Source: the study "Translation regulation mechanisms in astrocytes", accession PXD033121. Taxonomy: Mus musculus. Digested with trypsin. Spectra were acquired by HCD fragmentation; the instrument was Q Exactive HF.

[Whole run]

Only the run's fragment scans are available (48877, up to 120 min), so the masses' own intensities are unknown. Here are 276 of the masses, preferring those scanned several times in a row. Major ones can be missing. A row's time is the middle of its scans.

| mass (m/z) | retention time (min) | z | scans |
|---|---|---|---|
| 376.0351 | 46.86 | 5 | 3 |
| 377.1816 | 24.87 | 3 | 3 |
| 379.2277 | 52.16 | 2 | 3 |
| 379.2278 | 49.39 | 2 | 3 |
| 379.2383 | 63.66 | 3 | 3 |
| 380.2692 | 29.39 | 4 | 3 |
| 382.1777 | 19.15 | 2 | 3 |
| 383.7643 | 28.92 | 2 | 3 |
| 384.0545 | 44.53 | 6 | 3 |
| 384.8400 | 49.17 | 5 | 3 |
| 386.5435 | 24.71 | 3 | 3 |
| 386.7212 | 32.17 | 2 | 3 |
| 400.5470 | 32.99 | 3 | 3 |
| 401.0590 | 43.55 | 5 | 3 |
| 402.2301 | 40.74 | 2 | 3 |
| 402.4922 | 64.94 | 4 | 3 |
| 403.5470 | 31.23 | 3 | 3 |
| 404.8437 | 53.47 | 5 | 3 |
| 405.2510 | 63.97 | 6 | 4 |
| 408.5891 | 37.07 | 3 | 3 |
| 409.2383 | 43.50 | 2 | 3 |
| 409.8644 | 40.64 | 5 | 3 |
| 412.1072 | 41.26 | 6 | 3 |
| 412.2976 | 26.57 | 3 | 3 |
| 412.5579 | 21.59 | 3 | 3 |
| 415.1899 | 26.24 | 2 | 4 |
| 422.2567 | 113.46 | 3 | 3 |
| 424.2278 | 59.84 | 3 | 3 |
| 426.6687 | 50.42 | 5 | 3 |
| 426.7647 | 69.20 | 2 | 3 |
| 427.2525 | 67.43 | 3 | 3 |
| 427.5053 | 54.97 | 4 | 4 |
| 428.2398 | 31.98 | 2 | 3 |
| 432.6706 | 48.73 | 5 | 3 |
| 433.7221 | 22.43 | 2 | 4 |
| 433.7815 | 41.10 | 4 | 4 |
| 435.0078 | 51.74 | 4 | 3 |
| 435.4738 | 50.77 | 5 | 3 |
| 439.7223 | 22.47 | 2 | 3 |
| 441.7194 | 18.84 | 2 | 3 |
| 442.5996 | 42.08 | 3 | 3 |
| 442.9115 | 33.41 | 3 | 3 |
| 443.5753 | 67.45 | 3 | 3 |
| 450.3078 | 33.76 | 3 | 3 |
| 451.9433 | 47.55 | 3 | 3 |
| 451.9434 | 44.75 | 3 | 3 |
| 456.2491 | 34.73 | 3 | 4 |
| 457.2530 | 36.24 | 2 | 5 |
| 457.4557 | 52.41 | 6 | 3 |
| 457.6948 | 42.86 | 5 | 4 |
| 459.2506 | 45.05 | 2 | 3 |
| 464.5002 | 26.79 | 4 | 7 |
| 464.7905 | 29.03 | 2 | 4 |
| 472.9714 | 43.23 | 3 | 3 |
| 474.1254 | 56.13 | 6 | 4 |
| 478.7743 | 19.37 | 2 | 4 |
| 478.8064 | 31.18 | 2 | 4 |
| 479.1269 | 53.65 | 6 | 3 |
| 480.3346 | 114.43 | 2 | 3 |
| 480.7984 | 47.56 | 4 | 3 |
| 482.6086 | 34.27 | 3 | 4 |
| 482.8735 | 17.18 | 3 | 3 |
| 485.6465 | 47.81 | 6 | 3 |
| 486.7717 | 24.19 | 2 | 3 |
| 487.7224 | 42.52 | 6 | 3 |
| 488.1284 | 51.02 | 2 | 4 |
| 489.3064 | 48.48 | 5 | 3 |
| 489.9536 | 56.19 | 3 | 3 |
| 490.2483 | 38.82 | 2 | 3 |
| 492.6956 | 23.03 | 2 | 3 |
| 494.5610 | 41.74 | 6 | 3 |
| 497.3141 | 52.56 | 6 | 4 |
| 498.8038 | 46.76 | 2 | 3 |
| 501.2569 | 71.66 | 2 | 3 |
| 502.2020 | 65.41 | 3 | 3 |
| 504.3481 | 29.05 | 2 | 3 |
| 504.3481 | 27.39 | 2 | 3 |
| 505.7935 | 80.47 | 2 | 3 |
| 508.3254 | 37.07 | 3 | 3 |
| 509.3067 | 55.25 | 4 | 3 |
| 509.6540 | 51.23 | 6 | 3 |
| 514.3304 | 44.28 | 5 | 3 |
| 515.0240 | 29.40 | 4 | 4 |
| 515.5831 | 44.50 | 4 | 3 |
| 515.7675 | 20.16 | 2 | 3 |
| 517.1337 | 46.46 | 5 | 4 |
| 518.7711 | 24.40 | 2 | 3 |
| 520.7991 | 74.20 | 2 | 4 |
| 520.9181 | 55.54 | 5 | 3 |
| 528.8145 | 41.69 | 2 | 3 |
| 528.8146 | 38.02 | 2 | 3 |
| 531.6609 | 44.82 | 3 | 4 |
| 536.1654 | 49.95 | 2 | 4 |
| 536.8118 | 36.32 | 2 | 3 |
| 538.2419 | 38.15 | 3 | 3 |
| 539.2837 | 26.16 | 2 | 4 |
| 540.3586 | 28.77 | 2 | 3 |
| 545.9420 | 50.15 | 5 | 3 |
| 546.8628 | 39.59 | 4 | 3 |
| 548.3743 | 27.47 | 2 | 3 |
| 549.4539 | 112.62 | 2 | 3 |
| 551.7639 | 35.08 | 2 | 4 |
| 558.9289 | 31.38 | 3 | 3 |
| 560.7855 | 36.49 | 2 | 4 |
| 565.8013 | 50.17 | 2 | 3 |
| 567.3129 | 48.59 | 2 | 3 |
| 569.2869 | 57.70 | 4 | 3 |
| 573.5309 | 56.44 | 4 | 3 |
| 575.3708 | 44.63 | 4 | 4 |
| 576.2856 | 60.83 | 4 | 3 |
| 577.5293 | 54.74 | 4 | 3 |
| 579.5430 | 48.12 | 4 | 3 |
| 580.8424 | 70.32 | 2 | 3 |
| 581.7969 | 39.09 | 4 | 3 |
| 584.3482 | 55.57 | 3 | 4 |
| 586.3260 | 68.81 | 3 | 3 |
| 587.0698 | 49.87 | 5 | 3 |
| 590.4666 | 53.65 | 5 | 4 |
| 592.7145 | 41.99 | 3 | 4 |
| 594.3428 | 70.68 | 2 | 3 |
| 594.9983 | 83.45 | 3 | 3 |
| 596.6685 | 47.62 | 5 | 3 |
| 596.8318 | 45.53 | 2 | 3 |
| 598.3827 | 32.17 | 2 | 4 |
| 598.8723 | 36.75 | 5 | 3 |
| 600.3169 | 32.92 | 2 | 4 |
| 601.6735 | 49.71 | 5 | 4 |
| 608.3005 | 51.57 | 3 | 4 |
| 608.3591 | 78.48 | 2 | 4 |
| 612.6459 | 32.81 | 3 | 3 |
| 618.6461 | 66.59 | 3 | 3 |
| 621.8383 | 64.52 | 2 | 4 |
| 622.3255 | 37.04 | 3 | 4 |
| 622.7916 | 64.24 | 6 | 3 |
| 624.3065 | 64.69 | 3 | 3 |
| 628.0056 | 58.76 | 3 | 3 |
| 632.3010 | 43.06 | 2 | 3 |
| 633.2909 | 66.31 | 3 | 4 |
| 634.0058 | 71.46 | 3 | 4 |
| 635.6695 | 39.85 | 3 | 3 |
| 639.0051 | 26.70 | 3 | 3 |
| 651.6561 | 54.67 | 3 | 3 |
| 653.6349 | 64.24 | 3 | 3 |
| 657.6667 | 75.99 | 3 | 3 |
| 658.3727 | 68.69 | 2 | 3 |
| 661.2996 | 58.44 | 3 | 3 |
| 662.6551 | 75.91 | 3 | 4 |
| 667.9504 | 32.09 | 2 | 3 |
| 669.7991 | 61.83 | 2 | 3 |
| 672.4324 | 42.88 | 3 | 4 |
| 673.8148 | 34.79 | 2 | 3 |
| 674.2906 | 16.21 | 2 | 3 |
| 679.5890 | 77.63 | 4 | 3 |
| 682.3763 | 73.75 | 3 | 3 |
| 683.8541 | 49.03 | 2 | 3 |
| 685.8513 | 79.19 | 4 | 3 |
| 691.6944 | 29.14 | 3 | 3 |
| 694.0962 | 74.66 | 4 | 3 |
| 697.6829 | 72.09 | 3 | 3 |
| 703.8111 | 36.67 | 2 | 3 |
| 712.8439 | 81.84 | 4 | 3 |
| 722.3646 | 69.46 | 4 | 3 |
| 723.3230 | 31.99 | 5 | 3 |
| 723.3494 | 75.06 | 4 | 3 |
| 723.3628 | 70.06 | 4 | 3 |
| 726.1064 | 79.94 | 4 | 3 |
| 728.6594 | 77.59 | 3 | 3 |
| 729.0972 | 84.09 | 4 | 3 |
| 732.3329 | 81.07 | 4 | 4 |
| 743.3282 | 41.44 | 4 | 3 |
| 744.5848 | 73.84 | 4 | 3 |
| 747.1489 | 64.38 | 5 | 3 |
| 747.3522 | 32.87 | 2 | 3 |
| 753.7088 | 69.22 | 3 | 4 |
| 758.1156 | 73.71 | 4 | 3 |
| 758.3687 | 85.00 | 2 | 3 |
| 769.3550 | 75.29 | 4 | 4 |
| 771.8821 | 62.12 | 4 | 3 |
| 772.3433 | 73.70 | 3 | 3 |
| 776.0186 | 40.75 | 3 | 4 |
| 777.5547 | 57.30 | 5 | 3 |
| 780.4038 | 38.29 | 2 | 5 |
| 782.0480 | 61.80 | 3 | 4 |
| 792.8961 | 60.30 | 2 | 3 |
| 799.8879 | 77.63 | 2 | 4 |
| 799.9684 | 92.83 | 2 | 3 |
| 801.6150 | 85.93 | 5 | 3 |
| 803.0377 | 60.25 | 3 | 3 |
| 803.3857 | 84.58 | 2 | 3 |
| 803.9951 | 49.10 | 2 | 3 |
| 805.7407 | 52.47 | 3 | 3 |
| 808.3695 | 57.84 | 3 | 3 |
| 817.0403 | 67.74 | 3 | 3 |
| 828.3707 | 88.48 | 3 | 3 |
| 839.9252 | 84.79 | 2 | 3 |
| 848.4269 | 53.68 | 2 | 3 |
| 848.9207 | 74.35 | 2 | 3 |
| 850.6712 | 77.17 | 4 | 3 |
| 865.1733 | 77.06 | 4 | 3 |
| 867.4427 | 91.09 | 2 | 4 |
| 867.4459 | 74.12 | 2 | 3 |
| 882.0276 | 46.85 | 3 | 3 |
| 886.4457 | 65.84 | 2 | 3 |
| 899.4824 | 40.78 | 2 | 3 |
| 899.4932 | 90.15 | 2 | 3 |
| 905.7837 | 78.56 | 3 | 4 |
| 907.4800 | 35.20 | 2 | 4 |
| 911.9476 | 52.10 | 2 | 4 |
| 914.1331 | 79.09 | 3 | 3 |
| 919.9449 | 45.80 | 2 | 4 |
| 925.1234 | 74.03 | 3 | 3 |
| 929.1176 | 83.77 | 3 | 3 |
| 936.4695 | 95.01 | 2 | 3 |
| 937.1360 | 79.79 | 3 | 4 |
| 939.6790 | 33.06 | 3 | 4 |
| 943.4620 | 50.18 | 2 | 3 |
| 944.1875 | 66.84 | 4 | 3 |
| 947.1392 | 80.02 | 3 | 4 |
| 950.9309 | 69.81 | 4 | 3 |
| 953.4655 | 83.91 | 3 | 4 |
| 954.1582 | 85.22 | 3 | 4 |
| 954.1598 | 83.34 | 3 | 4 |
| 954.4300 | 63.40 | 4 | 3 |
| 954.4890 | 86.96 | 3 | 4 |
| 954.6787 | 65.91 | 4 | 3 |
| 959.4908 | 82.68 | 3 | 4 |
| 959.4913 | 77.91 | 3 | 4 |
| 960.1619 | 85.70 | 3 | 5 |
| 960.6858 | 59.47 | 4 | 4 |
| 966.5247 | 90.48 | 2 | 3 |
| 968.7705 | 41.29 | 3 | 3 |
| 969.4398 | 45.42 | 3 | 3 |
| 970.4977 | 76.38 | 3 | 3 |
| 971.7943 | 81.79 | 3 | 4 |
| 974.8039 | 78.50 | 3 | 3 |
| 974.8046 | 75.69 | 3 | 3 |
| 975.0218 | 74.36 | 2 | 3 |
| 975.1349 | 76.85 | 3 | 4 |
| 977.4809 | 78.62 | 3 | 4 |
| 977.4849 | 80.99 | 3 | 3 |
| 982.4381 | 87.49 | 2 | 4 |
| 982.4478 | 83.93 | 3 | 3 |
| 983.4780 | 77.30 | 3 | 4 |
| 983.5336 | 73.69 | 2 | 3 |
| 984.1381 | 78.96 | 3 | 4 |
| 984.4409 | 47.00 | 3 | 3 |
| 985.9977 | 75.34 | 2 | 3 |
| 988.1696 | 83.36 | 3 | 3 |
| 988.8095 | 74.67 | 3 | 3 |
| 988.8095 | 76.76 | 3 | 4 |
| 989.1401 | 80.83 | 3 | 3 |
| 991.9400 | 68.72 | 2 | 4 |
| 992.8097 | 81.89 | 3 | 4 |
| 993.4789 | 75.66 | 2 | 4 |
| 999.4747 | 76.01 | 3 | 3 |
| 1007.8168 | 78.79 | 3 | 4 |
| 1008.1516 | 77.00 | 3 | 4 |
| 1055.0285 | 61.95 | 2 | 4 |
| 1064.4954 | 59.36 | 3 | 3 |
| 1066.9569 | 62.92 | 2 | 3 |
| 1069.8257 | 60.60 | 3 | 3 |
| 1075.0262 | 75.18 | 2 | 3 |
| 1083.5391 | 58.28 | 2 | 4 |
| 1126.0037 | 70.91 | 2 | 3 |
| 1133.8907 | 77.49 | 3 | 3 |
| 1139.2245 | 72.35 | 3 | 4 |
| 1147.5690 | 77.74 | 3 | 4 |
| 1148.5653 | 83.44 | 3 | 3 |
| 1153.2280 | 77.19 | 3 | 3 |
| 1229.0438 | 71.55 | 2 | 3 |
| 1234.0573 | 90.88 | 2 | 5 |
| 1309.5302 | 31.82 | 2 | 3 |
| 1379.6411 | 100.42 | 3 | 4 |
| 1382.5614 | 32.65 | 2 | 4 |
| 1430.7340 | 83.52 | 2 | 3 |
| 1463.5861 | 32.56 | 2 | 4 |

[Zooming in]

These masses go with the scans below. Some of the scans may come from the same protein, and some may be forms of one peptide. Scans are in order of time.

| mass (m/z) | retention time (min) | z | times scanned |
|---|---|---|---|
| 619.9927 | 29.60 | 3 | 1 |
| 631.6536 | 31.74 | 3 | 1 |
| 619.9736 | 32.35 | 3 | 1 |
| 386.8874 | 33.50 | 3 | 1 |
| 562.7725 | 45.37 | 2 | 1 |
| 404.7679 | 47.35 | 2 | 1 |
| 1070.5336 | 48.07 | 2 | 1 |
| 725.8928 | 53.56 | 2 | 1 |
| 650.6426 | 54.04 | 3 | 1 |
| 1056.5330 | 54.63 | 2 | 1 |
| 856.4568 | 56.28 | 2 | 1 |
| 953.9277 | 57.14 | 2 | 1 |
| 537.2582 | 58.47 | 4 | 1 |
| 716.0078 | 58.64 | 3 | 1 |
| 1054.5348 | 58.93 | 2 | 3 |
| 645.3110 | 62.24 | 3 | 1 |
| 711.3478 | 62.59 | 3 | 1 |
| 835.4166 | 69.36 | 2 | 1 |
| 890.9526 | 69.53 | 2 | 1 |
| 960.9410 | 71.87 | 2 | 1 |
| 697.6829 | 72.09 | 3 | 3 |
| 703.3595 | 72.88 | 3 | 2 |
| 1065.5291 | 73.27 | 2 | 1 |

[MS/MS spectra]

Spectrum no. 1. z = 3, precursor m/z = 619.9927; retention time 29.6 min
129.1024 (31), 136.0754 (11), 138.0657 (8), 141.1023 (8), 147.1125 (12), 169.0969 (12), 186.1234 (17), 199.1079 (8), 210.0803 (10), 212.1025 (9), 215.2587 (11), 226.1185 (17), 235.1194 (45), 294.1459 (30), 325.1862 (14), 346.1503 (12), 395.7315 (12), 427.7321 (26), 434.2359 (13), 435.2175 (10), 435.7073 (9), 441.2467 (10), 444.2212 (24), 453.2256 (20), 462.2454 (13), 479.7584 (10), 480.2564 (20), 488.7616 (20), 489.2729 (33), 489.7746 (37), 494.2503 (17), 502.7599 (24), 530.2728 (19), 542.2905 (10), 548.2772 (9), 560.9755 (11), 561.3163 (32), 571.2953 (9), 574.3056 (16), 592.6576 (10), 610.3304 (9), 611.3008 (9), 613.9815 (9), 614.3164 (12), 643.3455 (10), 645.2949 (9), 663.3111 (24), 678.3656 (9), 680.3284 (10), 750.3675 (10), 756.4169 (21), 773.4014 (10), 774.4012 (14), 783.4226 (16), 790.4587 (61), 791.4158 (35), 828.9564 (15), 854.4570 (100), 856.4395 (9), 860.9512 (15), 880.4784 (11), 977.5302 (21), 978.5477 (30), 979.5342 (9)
Fragment matches: 129.1024 y1-18; 147.1125 y1; 212.1025 internal PN; 235.1194 b2; 294.1459 y2; 325.1862 internal PNL; 346.1503 b3-18; 395.7315 y7-64^2+; 427.7321 y7^2+; 444.2212 b8-18^2+; 453.2256 b8^2+; 462.2454 internal PNLH; 494.2503 b9-17^2+; 502.7599 b9^2+; 530.2728 y4; 542.2905 b10-18^2+; 548.2772 b5; 561.3163 internal PNLHV; 574.3056 y15^3+; 613.9815 p-18^3+; 614.3164 p-17^3+; 645.2949 b6-18; 663.3111 b6; 773.4014 b7-18; 774.4012 b14-17^2+; 790.4587 y7-64; 791.4158 b7; 828.9564 y15-64^2+; 854.4570 y7; 856.4395 b15^2+; 860.9512 y15^2+
Potential peptides:
1. HPELADKNVPNLHVM(+15.99)K | 0.99
Protein: Small ribosomal subunit protein eS10 (Rps10, P63325)

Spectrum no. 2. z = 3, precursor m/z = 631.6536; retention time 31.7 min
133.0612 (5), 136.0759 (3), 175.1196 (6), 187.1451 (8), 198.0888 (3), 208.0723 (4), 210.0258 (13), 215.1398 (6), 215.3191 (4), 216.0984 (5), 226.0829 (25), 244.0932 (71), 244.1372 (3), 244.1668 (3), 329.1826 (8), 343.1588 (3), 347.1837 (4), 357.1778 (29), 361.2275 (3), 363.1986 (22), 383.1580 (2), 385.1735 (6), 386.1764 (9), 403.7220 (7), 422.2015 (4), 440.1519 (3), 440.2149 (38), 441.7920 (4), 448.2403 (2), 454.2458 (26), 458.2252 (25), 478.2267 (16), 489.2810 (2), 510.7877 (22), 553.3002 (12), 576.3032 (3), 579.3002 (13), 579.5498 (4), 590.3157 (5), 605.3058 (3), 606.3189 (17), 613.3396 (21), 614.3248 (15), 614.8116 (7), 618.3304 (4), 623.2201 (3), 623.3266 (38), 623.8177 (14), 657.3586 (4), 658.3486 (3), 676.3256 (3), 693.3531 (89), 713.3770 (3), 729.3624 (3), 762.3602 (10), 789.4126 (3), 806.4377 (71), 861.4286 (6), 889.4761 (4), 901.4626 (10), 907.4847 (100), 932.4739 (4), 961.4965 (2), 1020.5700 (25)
Fragment matches: 187.1451 a2; 215.1398 b2; 329.1826 y3-18; 448.2403 y4; 458.2252 y9-17^2+; 590.3157 y6; 713.3770 b7-18; 762.3602 y7; 861.4286 y8; 932.4739 y9; 961.4965 b9
Potential peptides:
1. TLKGETTTEAVD(+57.02)AATAEK | 0.40
Protein: Immunoglobulin G-binding protein G (spg, P06654, Streptococcus sp.), a common contaminant, if the peptide is right

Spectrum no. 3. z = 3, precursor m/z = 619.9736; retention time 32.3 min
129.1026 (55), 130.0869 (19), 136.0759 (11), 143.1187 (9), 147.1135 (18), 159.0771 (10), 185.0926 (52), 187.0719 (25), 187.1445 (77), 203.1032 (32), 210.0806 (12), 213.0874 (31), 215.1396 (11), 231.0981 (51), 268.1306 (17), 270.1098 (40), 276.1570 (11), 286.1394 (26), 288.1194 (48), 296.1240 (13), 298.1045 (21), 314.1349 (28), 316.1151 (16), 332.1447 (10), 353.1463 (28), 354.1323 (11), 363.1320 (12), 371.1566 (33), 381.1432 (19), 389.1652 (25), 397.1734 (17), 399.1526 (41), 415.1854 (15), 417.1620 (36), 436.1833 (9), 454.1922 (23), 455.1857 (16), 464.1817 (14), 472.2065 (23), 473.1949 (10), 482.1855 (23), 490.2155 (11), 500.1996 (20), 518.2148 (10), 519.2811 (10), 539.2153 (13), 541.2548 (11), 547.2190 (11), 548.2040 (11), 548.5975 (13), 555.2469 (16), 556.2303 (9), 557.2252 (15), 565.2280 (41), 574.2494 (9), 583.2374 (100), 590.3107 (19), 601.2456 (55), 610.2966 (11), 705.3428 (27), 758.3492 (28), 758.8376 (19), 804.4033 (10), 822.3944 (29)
Fragment matches: 129.1026 y1-18; 130.0869 y1-17; 147.1135 y1; 187.1445 a2; 215.1396 b2; 276.1570 y2; 519.2811 y5; 548.5975 y16^3+; 590.3107 y6; 705.3428 y7; 758.3492 y15^2+; 804.4033 y8; 822.3944 y16^2+
Potential peptides:
1. TLKGETTTEAVDAATAEK with a sodium ion in place of a proton (+21.982 Da); the site is not settled | 0.40
Protein: Immunoglobulin G-binding protein G (spg, P06654, Streptococcus sp.), a common contaminant, if the peptide is right

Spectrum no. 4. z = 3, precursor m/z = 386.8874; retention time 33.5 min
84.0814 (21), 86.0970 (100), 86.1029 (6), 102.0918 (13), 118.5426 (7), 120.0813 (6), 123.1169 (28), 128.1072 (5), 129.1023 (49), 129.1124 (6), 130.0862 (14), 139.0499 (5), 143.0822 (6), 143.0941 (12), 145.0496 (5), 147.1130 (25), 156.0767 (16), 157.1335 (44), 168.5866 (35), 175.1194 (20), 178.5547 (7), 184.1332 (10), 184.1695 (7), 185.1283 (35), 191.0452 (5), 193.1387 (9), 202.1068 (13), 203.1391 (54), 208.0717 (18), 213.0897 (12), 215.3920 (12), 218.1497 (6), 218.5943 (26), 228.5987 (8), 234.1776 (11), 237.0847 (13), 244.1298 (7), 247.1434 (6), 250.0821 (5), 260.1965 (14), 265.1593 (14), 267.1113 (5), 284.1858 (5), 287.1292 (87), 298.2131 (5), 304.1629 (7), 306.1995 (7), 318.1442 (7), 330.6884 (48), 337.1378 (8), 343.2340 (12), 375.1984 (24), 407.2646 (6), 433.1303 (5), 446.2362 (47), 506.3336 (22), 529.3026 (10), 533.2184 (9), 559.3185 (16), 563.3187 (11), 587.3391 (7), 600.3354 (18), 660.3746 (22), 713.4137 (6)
Fragment matches: 84.0814 imm K-17; 86.0970 imm L/I; 129.1124 imm R; 175.1194 y1; 244.1298 b2; 304.1629 y2; 375.1984 y3; 446.2362 y4; 529.3026 b5; 559.3185 y5; 600.3354 b6; 713.4137 b7
Potential peptides:
1. KDITAALAAER | 0.99
Protein: Dynamin-1 (Dnm1, P39053)

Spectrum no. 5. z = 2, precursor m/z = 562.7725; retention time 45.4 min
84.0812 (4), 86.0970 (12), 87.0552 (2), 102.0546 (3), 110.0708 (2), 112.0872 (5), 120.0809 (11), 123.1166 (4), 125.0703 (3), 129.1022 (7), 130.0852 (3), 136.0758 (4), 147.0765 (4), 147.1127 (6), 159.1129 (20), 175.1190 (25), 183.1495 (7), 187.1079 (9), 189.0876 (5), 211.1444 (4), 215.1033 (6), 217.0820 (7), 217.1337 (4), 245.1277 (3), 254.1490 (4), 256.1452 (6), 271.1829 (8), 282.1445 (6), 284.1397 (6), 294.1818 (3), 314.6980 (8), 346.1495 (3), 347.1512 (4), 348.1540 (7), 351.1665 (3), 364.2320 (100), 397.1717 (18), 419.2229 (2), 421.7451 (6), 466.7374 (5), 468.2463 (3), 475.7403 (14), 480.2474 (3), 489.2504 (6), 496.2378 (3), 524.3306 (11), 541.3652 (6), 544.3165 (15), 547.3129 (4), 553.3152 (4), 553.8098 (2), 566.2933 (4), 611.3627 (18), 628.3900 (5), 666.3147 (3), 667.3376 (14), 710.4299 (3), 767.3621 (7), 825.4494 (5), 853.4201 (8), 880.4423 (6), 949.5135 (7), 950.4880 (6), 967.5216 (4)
Fragment matches: 84.0812 imm K-17; 120.0809 imm F; 129.1022 y1-18; 130.0852 y1-17; 147.0765 a2; 147.1127 y1; 419.2229 y5; 466.7374 y9-18^2+; 475.7403 y9^2+; 566.2933 y6; 667.3376 y7; 853.4201 y8
Potential peptides:
1. SSPWTFGGGTK | 0.95
Protein: Immunoglobulin kappa chain variable 9-120 (Igkv9-120, P01639)

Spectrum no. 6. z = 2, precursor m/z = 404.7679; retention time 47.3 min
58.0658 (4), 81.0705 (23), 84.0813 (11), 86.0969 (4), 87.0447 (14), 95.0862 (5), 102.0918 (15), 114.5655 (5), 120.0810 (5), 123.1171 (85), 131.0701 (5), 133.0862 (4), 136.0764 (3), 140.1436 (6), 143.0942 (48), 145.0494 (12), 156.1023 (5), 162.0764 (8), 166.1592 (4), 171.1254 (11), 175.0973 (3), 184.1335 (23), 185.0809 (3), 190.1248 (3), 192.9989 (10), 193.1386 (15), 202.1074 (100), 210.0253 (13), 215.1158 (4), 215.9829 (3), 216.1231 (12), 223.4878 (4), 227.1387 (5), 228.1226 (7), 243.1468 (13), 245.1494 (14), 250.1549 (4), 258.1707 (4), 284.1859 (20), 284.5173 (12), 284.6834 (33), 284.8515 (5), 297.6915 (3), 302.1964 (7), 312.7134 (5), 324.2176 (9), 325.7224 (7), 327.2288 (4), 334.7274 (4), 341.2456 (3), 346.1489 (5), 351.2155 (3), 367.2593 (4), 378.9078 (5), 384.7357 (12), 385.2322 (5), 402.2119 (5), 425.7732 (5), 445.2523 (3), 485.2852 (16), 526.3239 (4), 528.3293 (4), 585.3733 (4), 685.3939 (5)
Fragment matches: none
Potential peptides: no peptide assigned

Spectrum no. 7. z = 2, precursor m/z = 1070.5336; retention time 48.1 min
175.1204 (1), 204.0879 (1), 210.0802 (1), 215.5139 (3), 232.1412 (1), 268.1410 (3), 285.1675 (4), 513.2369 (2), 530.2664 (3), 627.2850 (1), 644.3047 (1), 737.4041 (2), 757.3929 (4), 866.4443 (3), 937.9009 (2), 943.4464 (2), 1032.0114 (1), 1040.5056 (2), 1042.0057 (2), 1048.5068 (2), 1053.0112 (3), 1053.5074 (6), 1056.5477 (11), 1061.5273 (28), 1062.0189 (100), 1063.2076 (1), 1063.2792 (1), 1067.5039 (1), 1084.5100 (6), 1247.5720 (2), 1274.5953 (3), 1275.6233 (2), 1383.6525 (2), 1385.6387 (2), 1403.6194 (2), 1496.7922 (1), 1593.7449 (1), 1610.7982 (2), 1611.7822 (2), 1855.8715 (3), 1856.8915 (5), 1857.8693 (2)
Fragment matches: 175.1204 y1; 232.1412 y2; 268.1410 b2-17; 285.1675 b2; 513.2369 y5-17; 530.2664 y5; 627.2850 y6-17; 644.3047 y6; 737.4041 b7; 757.3929 y7; 866.4443 b8; 943.4464 y9; 1056.5477 y10; 1061.5273 p-18^2+; 1062.0189 p-17^2+; 1067.5039 b9-17; 1084.5100 b9; 1274.5953 y11; 1383.6525 b12; 1385.6387 y12-18; 1593.7449 b14-17; 1610.7982 b14; 1855.8715 y17
Potential peptides:
1. QRPGQGLEW(+31.99)IGEINPSNGR | 0.90
Protein: IgG1 heavy chain VDJ region (Ighv1-62, X5J5R3)

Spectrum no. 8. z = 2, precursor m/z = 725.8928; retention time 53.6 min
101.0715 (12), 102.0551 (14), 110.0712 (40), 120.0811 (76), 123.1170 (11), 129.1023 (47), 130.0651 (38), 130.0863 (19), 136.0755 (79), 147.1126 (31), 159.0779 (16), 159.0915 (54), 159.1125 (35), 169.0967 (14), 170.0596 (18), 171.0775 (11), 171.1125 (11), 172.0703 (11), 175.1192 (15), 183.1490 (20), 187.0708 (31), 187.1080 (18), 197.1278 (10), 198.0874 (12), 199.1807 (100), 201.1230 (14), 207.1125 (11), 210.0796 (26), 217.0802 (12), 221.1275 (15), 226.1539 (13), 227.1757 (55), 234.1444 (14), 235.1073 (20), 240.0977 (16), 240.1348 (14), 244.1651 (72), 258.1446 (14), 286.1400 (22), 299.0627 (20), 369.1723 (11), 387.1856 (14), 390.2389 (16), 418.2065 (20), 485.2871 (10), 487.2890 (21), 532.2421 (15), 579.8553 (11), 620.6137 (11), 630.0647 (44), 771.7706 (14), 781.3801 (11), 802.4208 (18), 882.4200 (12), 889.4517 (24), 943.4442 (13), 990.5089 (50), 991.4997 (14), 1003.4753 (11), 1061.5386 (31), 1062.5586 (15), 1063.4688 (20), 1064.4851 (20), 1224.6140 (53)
Fragment matches: 129.1023 y1-18; 130.0863 y1-17; 136.0755 imm Y; 147.1126 y1; 199.1807 a2; 226.1539 y2-18; 227.1757 b2; 244.1651 y2; 390.2389 b3; 487.2890 y5; 802.4208 y8; 889.4517 y9; 990.5089 y10; 1061.5386 y11; 1224.6140 y12
Potential peptides:
1. LIYATSSLDSGVPK | 0.99
Protein: Immunoglobulin kappa chain variable 9-120 (Igkv9-120, P01639)

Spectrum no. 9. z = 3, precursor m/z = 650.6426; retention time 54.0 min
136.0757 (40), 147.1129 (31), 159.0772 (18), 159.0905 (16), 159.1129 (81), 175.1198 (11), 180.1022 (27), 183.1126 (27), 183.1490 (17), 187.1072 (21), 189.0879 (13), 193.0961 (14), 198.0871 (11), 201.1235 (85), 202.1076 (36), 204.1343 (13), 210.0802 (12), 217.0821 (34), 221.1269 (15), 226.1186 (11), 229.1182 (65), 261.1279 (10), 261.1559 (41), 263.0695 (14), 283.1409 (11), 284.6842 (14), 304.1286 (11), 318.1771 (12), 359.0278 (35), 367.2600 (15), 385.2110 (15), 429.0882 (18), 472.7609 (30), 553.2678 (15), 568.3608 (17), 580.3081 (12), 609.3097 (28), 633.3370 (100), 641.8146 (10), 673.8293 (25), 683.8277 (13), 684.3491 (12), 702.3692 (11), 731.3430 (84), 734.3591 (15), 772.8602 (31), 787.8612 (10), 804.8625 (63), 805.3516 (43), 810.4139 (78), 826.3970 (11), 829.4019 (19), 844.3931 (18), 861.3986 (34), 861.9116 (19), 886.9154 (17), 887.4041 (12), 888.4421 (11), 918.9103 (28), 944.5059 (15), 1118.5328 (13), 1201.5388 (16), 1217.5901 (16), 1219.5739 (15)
Fragment matches: 147.1129 y1; 201.1235 a2; 229.1182 b2; 261.1559 y2; 472.7609 y8^2+; 609.3097 y11^2+; 673.8293 y12^2+; 731.3430 y13^2+; 772.8602 y14-64^2+; 804.8625 y14^2+; 829.4019 y15-64^2+; 861.3986 y15^2+; 886.9154 y16-64^2+; 918.9103 y16^2+; 944.5059 y8
Potential peptides:
1. LDLM(+15.99)DEGTDARDVLENK | 0.99
Protein: Dynamin-1 (Dnm1, P39053) (or a close relative)

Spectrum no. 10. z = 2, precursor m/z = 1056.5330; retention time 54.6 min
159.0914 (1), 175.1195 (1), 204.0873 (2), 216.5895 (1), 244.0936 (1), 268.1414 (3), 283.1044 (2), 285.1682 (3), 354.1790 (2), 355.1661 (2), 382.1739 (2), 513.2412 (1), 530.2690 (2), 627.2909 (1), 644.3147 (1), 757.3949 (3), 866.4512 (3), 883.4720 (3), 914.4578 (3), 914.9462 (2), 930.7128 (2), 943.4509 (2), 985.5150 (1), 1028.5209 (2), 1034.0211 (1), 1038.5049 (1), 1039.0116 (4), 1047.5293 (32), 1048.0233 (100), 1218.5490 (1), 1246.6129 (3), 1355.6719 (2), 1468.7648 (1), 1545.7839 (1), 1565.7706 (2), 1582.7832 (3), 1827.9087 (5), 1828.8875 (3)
Fragment matches: 159.0914 imm W; 175.1195 y1; 268.1414 b2-17; 285.1682 b2; 513.2412 y5-17; 530.2690 y5; 627.2909 y6-17; 644.3147 y6; 757.3949 y7; 866.4512 b8; 914.4578 y17^2+; 943.4509 y9; 1038.5049 b9-18; 1047.5293 p-18^2+; 1048.0233 p-17^2+; 1246.6129 y11; 1355.6719 b12; 1468.7648 b13; 1545.7839 y14; 1565.7706 b14-17; 1582.7832 b14; 1827.9087 y17
Potential peptides:
1. QRPGQGLEW(+3.99)IGEINPSNGR | 0.40
Protein: IgG1 heavy chain VDJ region (Ighv1-62, X5J5R3), if the peptide is right

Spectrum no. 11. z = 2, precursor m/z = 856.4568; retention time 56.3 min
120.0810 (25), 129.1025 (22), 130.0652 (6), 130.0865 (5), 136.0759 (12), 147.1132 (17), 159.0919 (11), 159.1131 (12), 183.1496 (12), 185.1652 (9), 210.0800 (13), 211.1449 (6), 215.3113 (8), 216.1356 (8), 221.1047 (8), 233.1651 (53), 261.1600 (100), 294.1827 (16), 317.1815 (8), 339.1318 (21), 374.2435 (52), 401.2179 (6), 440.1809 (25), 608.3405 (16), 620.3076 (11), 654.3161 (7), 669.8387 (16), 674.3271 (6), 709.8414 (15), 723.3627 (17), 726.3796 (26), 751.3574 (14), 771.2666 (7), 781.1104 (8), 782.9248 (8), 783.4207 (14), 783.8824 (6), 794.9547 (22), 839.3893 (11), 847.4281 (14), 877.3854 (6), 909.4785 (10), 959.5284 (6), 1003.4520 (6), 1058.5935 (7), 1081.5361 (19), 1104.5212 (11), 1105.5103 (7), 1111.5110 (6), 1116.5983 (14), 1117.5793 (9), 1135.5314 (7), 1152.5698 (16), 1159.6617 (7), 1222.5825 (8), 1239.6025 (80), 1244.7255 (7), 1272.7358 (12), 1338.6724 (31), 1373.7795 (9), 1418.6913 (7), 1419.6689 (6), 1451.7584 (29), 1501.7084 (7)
Fragment matches: 120.0810 imm F; 129.1025 y1-18; 130.0865 y1-17; 136.0759 imm Y; 147.1132 y1; 233.1651 a2; 261.1600 b2; 374.2435 y3; 669.8387 b12^2+; 726.3796 b13^2+; 1338.6724 b12; 1451.7584 b13
Potential peptides:
1. LFAKYGEPGEVFINK | 0.75
Protein: Splicing factor, proline- and glutamine-rich (Sfpq, Q8VIJ6), if the peptide is right

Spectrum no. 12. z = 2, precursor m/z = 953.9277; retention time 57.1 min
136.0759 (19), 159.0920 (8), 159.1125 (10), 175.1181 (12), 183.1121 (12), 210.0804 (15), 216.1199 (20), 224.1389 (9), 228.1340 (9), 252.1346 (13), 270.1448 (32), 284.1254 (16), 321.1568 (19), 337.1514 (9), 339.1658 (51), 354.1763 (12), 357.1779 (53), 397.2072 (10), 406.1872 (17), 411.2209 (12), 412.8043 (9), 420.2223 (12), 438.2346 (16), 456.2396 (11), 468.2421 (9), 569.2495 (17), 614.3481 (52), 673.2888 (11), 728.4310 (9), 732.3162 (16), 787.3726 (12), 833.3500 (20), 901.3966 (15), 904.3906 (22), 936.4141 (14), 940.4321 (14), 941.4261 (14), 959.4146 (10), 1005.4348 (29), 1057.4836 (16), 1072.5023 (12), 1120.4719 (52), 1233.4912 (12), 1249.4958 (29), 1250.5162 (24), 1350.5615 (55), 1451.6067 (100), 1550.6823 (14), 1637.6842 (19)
Fragment matches: 136.0759 imm Y; 175.1181 y1; 252.1346 b2-18; 270.1448 b2; 339.1658 b3-18; 357.1779 b3; 406.1872 y3; 438.2346 b4-18; 456.2396 b4; 569.2495 y4; 732.3162 y5; 787.3726 b7; 833.3500 y6; 904.3906 y7; 1005.4348 y8; 1057.4836 b10-17; 1120.4719 y9; 1249.4958 y10; 1350.5615 y11; 1451.6067 y12; 1550.6823 y13; 1637.6842 y14
Potential peptides:
1. (+42.01)-LNSVTTEDTATYYC(+57.02)AR | 0.90
Protein: Igh protein (Igh, Q5U413) (or a close relative)

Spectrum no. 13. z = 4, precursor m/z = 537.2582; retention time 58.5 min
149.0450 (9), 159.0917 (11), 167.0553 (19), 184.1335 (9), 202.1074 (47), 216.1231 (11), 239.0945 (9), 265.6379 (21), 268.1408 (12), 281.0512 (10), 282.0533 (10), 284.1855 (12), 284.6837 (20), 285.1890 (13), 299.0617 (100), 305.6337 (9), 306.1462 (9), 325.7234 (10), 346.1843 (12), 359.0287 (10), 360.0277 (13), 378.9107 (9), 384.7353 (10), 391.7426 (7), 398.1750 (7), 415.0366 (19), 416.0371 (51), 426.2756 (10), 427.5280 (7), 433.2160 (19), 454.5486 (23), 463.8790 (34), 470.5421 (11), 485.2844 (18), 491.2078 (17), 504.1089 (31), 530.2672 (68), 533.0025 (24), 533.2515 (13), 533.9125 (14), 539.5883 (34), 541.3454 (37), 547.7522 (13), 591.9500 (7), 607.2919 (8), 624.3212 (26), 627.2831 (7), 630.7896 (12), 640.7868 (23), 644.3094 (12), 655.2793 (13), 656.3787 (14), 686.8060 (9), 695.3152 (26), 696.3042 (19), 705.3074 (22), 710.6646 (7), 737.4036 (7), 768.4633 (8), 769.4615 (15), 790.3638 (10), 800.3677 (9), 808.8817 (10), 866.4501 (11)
Compared with scan 7, this peptide measures about 5.95 Da heavier. Shared peaks include that scan's b7, b8, y5 and y6.
Fragment matches: 159.0917 imm W; 265.6379 y5^2+; 268.1408 b2-17; 346.1843 y3; 433.2160 y4; 491.2078 y9^2+; 530.2672 y5; 533.0025 p-17^4+; 533.2515 p-17^4+ iso1; 547.7522 y10^2+; 607.2919 b6-17; 624.3212 b6; 627.2831 y6-17; 640.7868 y11^2+; 644.3094 y6; 686.8060 b12-17^2+; 695.3152 b12^2+; 696.3042 y12-18^2+; 705.3074 y12^2+; 737.4036 b7; 790.3638 y14^2+; 800.3677 b14-17^2+; 808.8817 b14^2+; 866.4501 b8
Potential peptides:
1. QRPGQGLEWIGEINPSNGR with a calcium ion in place of two protons (+37.947 Da) (unlocalised) | 0.90
Protein: IgG1 heavy chain VDJ region (Ighv1-62, X5J5R3)

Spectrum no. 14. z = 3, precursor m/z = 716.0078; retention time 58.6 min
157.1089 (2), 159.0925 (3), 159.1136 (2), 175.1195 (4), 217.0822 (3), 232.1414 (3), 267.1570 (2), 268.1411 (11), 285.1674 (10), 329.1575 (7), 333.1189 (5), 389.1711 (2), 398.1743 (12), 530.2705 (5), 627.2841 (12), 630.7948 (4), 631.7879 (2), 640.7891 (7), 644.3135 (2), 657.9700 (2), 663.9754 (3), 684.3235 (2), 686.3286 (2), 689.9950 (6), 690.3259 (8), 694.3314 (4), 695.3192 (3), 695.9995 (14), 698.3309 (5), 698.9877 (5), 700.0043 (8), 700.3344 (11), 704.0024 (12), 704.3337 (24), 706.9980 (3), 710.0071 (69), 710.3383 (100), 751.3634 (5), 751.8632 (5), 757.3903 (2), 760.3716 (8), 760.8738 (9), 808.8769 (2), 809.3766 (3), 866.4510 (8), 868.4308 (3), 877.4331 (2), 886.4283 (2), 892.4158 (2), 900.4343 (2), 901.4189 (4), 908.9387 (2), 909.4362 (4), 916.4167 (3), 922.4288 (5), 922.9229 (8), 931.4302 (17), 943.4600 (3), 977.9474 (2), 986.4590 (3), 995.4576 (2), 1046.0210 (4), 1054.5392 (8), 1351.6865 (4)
Same neutral mass and time as scan 13, whose b8, b12^2+, b14^2+, y5, y6 and y11^2+ recur. So it is probably the same peptide, though this scan can't settle it alone.
Fragment matches: none
Potential peptides: unidentified

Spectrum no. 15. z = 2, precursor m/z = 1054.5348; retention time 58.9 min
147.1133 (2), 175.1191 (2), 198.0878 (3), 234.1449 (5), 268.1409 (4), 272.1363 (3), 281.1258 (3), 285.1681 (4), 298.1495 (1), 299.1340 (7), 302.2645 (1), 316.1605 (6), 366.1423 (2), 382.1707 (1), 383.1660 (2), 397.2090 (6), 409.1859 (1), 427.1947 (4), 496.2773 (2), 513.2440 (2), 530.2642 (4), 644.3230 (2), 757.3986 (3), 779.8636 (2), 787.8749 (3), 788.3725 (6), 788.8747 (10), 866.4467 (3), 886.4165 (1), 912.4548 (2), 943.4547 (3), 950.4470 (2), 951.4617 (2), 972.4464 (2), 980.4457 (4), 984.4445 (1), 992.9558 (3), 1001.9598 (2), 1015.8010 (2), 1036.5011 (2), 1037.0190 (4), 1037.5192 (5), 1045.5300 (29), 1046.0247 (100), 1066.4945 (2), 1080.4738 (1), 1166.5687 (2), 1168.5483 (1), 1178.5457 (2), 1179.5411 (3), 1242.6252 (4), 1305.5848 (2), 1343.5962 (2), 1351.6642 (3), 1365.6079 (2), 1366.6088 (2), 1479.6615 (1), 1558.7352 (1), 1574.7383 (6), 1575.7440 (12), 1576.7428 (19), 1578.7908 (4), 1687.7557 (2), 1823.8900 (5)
Compared with scan 7, this peptide measures about 32.00 Da lighter. The peaks in common include scan 7's b2, b8, y1, y5, y7 and y9. Moved by the same mass: scan 7's b12 to 1351.6642, b14 to 1578.7908, y11 to 1242.6252, y17 to 1823.8900.
Fragment matches: 175.1191 y1; 268.1409 b2-17; 281.1258 internal NPS-18; 285.1681 b2; 299.1340 internal NPS; 513.2440 y5-17; 530.2642 y5; 644.3230 y6; 757.3986 y7; 866.4467 b8; 912.4548 y17^2+; 943.4547 y9; 1045.5300 p-18^2+; 1046.0247 p-17^2+; 1242.6252 y11; 1351.6642 b12; 1578.7908 b14; 1823.8900 y17
Potential peptides:
1. QRPGQGLEWIGEINPSNGR | 0.90
Protein: IgG1 heavy chain VDJ region (Ighv1-62, X5J5R3)

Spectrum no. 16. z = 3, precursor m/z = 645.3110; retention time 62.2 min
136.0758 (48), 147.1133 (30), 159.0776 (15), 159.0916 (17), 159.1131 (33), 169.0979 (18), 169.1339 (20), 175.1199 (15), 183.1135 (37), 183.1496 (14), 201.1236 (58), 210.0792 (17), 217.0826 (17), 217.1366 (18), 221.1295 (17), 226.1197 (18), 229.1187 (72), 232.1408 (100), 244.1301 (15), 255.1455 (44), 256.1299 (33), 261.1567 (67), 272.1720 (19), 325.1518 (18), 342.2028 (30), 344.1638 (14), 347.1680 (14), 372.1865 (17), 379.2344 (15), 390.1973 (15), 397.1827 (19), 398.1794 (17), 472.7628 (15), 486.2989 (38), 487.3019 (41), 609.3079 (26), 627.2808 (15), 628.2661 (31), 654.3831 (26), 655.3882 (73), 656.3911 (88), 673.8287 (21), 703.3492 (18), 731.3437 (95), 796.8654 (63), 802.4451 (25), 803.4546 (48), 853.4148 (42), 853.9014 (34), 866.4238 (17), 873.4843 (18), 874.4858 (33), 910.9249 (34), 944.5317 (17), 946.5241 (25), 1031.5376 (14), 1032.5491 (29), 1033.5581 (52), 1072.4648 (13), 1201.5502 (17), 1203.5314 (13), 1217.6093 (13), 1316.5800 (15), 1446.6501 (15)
Relative to scan 9, the neutral mass is about 15.99 Da lighter. Recurring here: scan 9's b2, y1, y2, y8^2+, y11^2+, y12^2+ and y13^2+. Shifted by that mass, divided by the ion's charge: scan 9's y14^2+ to 796.8654, y15^2+ to 853.4148, y16^2+ to 910.9249.
Fragment matches: 147.1133 y1; 201.1236 a2; 229.1187 b2; 244.1301 y2-17; 261.1567 y2; 342.2028 b3; 372.1865 y3-18; 390.1973 y3; 472.7628 y8^2+; 609.3079 y11^2+; 673.8287 y12^2+; 731.3437 y13^2+; 796.8654 y14^2+; 853.4148 y15^2+; 873.4843 y7; 910.9249 y16^2+; 944.5317 y8; 1217.6093 y11
Potential peptides:
1. LDLMDEGTDARDVLENK | 0.99
Protein: Dynamin-1 (Dnm1, P39053) (or a close relative)

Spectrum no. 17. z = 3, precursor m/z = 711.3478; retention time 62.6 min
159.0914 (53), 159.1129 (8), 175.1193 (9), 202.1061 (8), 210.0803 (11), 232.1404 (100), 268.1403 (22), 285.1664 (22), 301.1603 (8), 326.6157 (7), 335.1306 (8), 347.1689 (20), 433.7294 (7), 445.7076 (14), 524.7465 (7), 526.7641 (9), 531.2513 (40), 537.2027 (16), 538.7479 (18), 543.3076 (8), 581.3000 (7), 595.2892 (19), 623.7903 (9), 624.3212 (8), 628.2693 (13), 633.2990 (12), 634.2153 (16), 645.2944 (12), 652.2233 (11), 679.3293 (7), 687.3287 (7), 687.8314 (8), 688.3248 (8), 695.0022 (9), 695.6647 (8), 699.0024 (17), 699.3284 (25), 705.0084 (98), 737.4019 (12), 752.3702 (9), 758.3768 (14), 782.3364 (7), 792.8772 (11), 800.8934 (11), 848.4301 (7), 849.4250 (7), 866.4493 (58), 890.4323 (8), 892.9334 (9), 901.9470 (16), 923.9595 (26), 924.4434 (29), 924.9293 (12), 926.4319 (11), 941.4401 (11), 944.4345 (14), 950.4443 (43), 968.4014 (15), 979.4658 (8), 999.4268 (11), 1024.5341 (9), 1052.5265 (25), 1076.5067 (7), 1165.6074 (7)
Against scan 15, this peptide measures about 23.97 Da heavier. Recurring here: scan 15's b2, b8 and y1. Moved by the same mass, divided by the ion's charge: that scan's y17^2+ to 924.4434.
Fragment matches: 159.0914 imm W; 175.1193 y1; 232.1404 y2; 268.1403 b2-17; 285.1664 b2; 433.7294 b8^2+; 526.7641 b9^2+; 624.3212 b6; 688.3248 b12^2+; 737.4019 b7; 792.8772 b14-18^2+; 848.4301 b8-18; 849.4250 b8-17; 866.4493 b8; 924.4434 y17^2+; 979.4658 b18^2+; 1024.5341 a9; 1052.5265 b9; 1165.6074 b10
Potential peptides:
1. QRPGQGLEWIGEINPSNGR and an aluminium ion in place of three protons (+23.958 Da), position not fixed by the fragments | 0.90
Protein: IgG1 heavy chain VDJ region (Ighv1-62, X5J5R3)

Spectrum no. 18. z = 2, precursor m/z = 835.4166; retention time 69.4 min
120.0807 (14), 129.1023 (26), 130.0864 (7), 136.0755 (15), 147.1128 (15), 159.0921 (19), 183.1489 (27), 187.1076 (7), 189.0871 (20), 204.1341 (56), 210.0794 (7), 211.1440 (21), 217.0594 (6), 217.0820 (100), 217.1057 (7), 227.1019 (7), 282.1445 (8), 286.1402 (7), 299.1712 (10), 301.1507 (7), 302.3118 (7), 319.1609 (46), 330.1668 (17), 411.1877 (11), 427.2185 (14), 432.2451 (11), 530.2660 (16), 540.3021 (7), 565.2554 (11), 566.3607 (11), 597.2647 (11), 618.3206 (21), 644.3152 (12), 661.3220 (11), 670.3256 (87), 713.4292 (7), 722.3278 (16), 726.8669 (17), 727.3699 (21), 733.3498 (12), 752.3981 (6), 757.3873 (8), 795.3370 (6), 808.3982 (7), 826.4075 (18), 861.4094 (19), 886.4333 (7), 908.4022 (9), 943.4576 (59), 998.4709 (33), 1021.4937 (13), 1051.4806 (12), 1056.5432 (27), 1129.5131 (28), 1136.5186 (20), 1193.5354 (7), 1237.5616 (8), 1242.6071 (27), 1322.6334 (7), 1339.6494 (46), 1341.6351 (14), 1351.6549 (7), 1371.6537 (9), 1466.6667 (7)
Compared with scan 15, this peptide measures about 438.24 Da lighter. Recurring here: scan 15's y5, y6, y7, y9 and y11.
Fragment matches: 159.0921 imm W; 282.1445 b3-17; 299.1712 b3; 411.1877 b4-17; 530.2660 y5; 597.2647 b5-17; 644.3152 y6; 727.3699 b6; 757.3873 y7; 826.4075 p-18^2+; 886.4333 y8; 943.4576 y9; 1056.5432 y10; 1242.6071 y11; 1371.6537 y12
Potential peptides:
1. QGLEWIGEINPSNGR | 0.99
Protein: IgG1 heavy chain VDJ region (Ighv1-62, X5J5R3)

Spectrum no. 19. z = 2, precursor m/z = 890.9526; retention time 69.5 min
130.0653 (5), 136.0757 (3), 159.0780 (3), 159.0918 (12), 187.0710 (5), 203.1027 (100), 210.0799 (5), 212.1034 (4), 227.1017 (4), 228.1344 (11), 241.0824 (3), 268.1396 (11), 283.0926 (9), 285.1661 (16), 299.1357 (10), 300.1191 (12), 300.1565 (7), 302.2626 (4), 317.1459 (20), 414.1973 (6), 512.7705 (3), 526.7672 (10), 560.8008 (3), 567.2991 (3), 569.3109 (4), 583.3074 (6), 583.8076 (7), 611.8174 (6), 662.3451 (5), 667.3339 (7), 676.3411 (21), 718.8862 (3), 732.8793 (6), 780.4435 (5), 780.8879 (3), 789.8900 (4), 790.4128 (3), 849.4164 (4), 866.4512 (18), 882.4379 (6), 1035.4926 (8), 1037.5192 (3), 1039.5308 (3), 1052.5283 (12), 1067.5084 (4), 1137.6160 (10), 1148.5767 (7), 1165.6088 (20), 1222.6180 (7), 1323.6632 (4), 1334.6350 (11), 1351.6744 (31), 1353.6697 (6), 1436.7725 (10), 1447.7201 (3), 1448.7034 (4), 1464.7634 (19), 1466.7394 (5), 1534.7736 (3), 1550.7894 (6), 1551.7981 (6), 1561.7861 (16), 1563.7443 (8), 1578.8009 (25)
Against scan 15, this peptide measures about 327.16 Da lighter. Recurring here: scan 15's b2, b8, b12 and b14. Moved by the same mass: scan 15's y5 to 203.1027 (y2 here).
Fragment matches: 159.0780 internal GE-28; 159.0918 imm W; 187.0710 internal GE; 203.1027 y2; 212.1034 internal NP; 228.1344 internal IN; 268.1396 b2-17; 285.1661 b2; 299.1357 y3-18; 300.1191 y3-17; 300.1565 internal GLE; 317.1459 y3; 414.1973 internal GEIN; 526.7672 b9^2+; 567.2991 b5; 583.3074 b10^2+; 583.8076 b10^2+ iso1; 611.8174 b11^2+; 667.3339 b12-18^2+; 676.3411 b12^2+; 732.8793 b13^2+; 849.4164 b8-17; 866.4512 b8; 882.4379 p-17^2+; 1035.4926 b9-17; 1052.5283 b9; 1137.6160 a10; 1148.5767 b10-17; 1165.6088 b10; 1222.6180 b11; 1334.6350 b12-17; 1351.6744 b12; 1436.7725 a13; 1447.7201 b13-17; 1464.7634 b13; 1561.7861 b14-17; 1578.8009 b14
Potential peptides:
1. QRPGQGLEWIGEINPS | 0.99
Protein: IgG1 heavy chain VDJ region (Ighv1-62, X5J5R3)

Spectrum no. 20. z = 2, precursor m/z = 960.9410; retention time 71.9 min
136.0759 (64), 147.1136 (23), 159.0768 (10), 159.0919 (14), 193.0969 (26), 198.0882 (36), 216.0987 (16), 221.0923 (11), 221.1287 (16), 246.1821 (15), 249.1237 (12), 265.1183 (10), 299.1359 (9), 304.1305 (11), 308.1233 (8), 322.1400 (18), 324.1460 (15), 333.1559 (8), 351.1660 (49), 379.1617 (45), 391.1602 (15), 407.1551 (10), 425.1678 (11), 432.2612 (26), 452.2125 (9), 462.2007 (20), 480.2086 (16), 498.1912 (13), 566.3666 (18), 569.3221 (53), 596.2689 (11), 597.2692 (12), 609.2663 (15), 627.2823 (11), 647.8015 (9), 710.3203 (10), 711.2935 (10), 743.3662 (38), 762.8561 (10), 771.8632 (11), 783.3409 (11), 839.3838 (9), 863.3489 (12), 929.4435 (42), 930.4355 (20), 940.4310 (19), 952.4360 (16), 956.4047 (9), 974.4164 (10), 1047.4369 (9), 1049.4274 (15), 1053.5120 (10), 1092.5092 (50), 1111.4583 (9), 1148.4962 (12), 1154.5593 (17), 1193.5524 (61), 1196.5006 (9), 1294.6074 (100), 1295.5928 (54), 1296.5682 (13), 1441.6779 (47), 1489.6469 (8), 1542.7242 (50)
Fragment matches: 136.0759 imm Y; 147.1136 y1; 159.0768 b2; 159.0919 imm W; 193.0969 internal GY-28; 198.0882 b3-18; 216.0987 b3; 221.0923 internal GY; 221.1287 internal TF-28; 246.1821 y2; 249.1237 internal TF; 265.1183 internal YT; 304.1305 internal GYT-18; 308.1233 internal SGY; 322.1400 internal GYT; 324.1460 internal HW; 351.1660 a4; 379.1617 b4; 432.2612 y3; 452.2125 a5; 462.2007 b5-18; 480.2086 b5; 569.3221 y4; 609.2663 b6-18; 627.2823 b6; 647.8015 y9^2+; 710.3203 b7-18; 762.8561 y11-18^2+; 771.8632 y11^2+; 952.4360 p-17^2+; 1193.5524 y8; 1294.6074 y9; 1441.6779 y10; 1542.7242 y11
Potential peptides:
1. ASGYTFTSYWM(+57.02)HWVK | 0.75
Protein: IgG1 heavy chain VDJ region (Ighv1-62, X5J5R3) (or a close relative), if the peptide is right

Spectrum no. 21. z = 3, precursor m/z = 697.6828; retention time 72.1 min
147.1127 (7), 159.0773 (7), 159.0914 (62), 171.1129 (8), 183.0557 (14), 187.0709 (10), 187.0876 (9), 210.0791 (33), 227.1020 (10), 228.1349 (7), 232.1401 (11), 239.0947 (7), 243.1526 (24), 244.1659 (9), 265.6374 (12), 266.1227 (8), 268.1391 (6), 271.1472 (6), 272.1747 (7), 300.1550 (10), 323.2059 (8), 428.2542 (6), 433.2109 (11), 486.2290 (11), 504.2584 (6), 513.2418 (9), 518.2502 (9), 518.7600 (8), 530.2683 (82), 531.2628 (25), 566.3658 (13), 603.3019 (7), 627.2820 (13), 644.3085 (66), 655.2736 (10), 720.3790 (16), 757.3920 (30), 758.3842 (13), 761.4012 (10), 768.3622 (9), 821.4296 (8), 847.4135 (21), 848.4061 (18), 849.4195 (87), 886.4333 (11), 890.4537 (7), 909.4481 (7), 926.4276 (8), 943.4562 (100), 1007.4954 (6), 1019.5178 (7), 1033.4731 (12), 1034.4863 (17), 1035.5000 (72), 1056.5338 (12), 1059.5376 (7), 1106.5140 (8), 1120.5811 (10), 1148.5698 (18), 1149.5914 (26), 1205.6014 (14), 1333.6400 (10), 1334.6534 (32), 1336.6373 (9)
Compared with scan 15, the neutral mass is about 17.03 Da lighter. Shared peaks include that scan's y5, y6, y7 and y9. Shifted by that mass: scan 15's b2 to 268.1391, b8 to 849.4195, b12 to 1334.6534.
Fragment matches: 159.0773 internal GE-28; 159.0914 imm W; 171.1129 internal GL; 187.0709 internal GE; 228.1349 internal IN; 232.1401 y2; 265.6374 y5^2+; 268.1391 b2; 300.1550 internal GLE; 433.2109 y4; 486.2290 internal GLEW; 513.2418 y5-17; 518.2502 b9^2+; 530.2683 y5; 603.3019 b11^2+; 627.2820 y6-17; 644.3085 y6; 720.3790 b7; 757.3920 y7; 849.4195 b8; 886.4333 y8; 926.4276 y9-17; 943.4562 y9; 1007.4954 a9; 1035.5000 b9; 1056.5338 y10; 1120.5811 a10; 1148.5698 b10; 1205.6014 b11; 1334.6534 b12
Potential peptides:
1. (-17.03)-QRPGQGLEWIGEINPSNGR | 0.99
Protein: IgG1 heavy chain VDJ region (Ighv1-62, X5J5R3)

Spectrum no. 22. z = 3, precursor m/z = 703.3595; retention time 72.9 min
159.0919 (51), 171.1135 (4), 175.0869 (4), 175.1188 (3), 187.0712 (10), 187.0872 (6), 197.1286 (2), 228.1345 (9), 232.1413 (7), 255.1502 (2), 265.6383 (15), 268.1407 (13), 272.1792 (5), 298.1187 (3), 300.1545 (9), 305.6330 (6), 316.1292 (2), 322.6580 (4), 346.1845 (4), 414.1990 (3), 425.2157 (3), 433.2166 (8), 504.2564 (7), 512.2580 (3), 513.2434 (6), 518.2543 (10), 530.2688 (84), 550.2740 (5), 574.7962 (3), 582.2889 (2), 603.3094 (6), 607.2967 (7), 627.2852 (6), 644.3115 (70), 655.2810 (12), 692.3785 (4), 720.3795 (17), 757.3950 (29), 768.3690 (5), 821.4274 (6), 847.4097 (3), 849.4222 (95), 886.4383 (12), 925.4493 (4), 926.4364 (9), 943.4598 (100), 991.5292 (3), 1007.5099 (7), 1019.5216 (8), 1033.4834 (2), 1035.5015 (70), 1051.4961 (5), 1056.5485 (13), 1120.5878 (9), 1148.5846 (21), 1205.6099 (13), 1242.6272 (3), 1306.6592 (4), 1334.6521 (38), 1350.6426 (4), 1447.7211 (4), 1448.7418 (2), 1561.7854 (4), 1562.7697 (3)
The same neutral mass as scan 15, in a different charge state, but 14 min later. Shared peaks include scan 15's y1, y5, y6, y7, y9 and y11.
Fragment matches: 159.0919 imm W; 171.1135 internal GL; 175.1188 y1; 187.0712 internal GE; 228.1345 internal IN; 232.1413 y2; 265.6383 y5^2+; 268.1407 b2-17; 298.1187 internal EW-18; 300.1545 internal GLE; 316.1292 internal EW; 322.6580 y6^2+; 346.1845 y3; 414.1990 internal GEIN; 425.2157 b8-17^2+; 433.2166 y4; 512.2580 y5-18; 513.2434 y5-17; 518.2543 b9-17^2+; 530.2688 y5; 550.2740 b5-17; 574.7962 b10-17^2+; 582.2889 internal PGQGLE; 603.3094 b11-17^2+; 607.2967 b6-17; 627.2852 y6-17; 644.3115 y6; 720.3795 b7-17; 757.3950 y7; 849.4222 b8-17; 886.4383 y8; 925.4493 y9-18; 926.4364 y9-17; 943.4598 y9; 1035.5015 b9-17; 1056.5485 y10; 1148.5846 b10-17; 1205.6099 b11-17; 1242.6272 y11; 1334.6521 b12-17; 1447.7211 b13-17; 1561.7854 b14-17
Potential peptides:
1. QRPGQGLEWIGEINPSNGR | 0.99
Protein: IgG1 heavy chain VDJ region (Ighv1-62, X5J5R3)

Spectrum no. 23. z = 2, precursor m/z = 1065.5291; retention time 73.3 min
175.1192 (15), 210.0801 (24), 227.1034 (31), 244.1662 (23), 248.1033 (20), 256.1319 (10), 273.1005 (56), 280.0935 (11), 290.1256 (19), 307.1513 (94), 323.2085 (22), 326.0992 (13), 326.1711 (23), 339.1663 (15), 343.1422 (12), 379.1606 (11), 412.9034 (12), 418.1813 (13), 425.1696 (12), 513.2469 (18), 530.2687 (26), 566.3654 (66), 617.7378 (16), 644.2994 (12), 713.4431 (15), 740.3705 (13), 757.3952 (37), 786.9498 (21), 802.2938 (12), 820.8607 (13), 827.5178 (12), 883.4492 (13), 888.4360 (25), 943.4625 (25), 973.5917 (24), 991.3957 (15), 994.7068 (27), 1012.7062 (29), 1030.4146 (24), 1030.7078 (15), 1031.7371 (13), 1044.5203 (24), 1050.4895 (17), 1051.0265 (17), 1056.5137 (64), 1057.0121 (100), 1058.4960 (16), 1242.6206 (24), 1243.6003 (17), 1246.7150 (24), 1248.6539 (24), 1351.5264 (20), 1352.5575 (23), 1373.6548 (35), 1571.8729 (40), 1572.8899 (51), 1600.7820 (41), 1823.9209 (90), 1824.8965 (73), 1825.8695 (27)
Fragment matches: none
Potential peptides: none found

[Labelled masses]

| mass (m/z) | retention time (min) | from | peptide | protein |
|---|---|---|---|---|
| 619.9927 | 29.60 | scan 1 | HPELADKNVPNLHVM(+15.99)K | Rps10 |
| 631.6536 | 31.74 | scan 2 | TLKGETTTEAVD(+57.02)AATAEK (only a guess) | spg of Streptococcus sp., a contaminant, if the peptide is right |
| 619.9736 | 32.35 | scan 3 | TLKGETTTEAVDAATAEK and a sodium ion in place of a proton (+21.982 Da), position not fixed by the fragments (only a guess) | spg of Streptococcus sp., a contaminant, if the peptide is right |
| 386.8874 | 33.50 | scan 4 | KDITAALAAER | Dnm1 |
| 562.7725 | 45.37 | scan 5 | SSPWTFGGGTK | Igkv9-120 |
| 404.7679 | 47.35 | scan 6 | not assigned | - |
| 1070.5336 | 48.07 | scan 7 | QRPGQGLEW(+31.99)IGEINPSNGR | Ighv1-62 |
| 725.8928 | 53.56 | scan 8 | LIYATSSLDSGVPK | Igkv9-120 |
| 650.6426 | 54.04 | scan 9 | LDLM(+15.99)DEGTDARDVLENK | Dnm1 (or a close relative) |
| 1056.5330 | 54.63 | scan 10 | QRPGQGLEW(+3.99)IGEINPSNGR (only a guess) | Ighv1-62, if the peptide is right |
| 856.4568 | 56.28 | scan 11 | LFAKYGEPGEVFINK (uncertain) | Sfpq, if the peptide is right |
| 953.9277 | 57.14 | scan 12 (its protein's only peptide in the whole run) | (+42.01)-LNSVTTEDTATYYC(+57.02)AR | Igh (or a close relative) (rests on one peptide) |
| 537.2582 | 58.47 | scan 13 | QRPGQGLEWIGEINPSNGR with a calcium ion in place of two protons (+37.947 Da); the site is not settled | Ighv1-62 |
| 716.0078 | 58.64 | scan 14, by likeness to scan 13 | QRPGQGLEWIGEINPSNGR and a calcium ion in place of two protons (+37.947 Da), position not fixed by the fragments | Ighv1-62 |
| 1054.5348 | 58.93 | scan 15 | QRPGQGLEWIGEINPSNGR | Ighv1-62 |
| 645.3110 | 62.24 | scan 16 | LDLMDEGTDARDVLENK | Dnm1 (or a close relative) |
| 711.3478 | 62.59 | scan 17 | QRPGQGLEWIGEINPSNGR + an aluminium ion in place of three protons (+23.958 Da) (site open) | Ighv1-62 |
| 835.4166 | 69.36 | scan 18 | QGLEWIGEINPSNGR | Ighv1-62 |
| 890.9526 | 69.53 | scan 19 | QRPGQGLEWIGEINPS | Ighv1-62 |
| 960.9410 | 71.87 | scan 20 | ASGYTFTSYWM(+57.02)HWVK (uncertain) | Ighv1-62 (or a close relative), if the peptide is right |
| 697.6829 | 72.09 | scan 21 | (-17.03)-QRPGQGLEWIGEINPSNGR | Ighv1-62 |
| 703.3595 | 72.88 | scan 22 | QRPGQGLEWIGEINPSNGR | Ighv1-62 |
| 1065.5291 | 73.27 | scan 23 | not assigned | - |

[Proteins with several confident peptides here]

- Scans 4, 9 and 16: 2 peptides of Dynamin-1 (Dnm1, P39053). These scans cover residues 207-223 and 246-256 of its 867 residues. 1 of the peptides could also come from a close relative.
- Scans 5 and 8: 2 peptides of Immunoglobulin kappa chain variable 9-120 (Igkv9-120, P01639). These scans cover residues 69-82 and 115-125 of its 130 residues.
- Scans 7, 13, 15, 17, 18, 19, 21 and 22: 3 peptides of IgG1 heavy chain VDJ region (Ighv1-62, X5J5R3). These scans cover residues 31-49 of its 115 residues. Scans 10 and 20 may belong here too.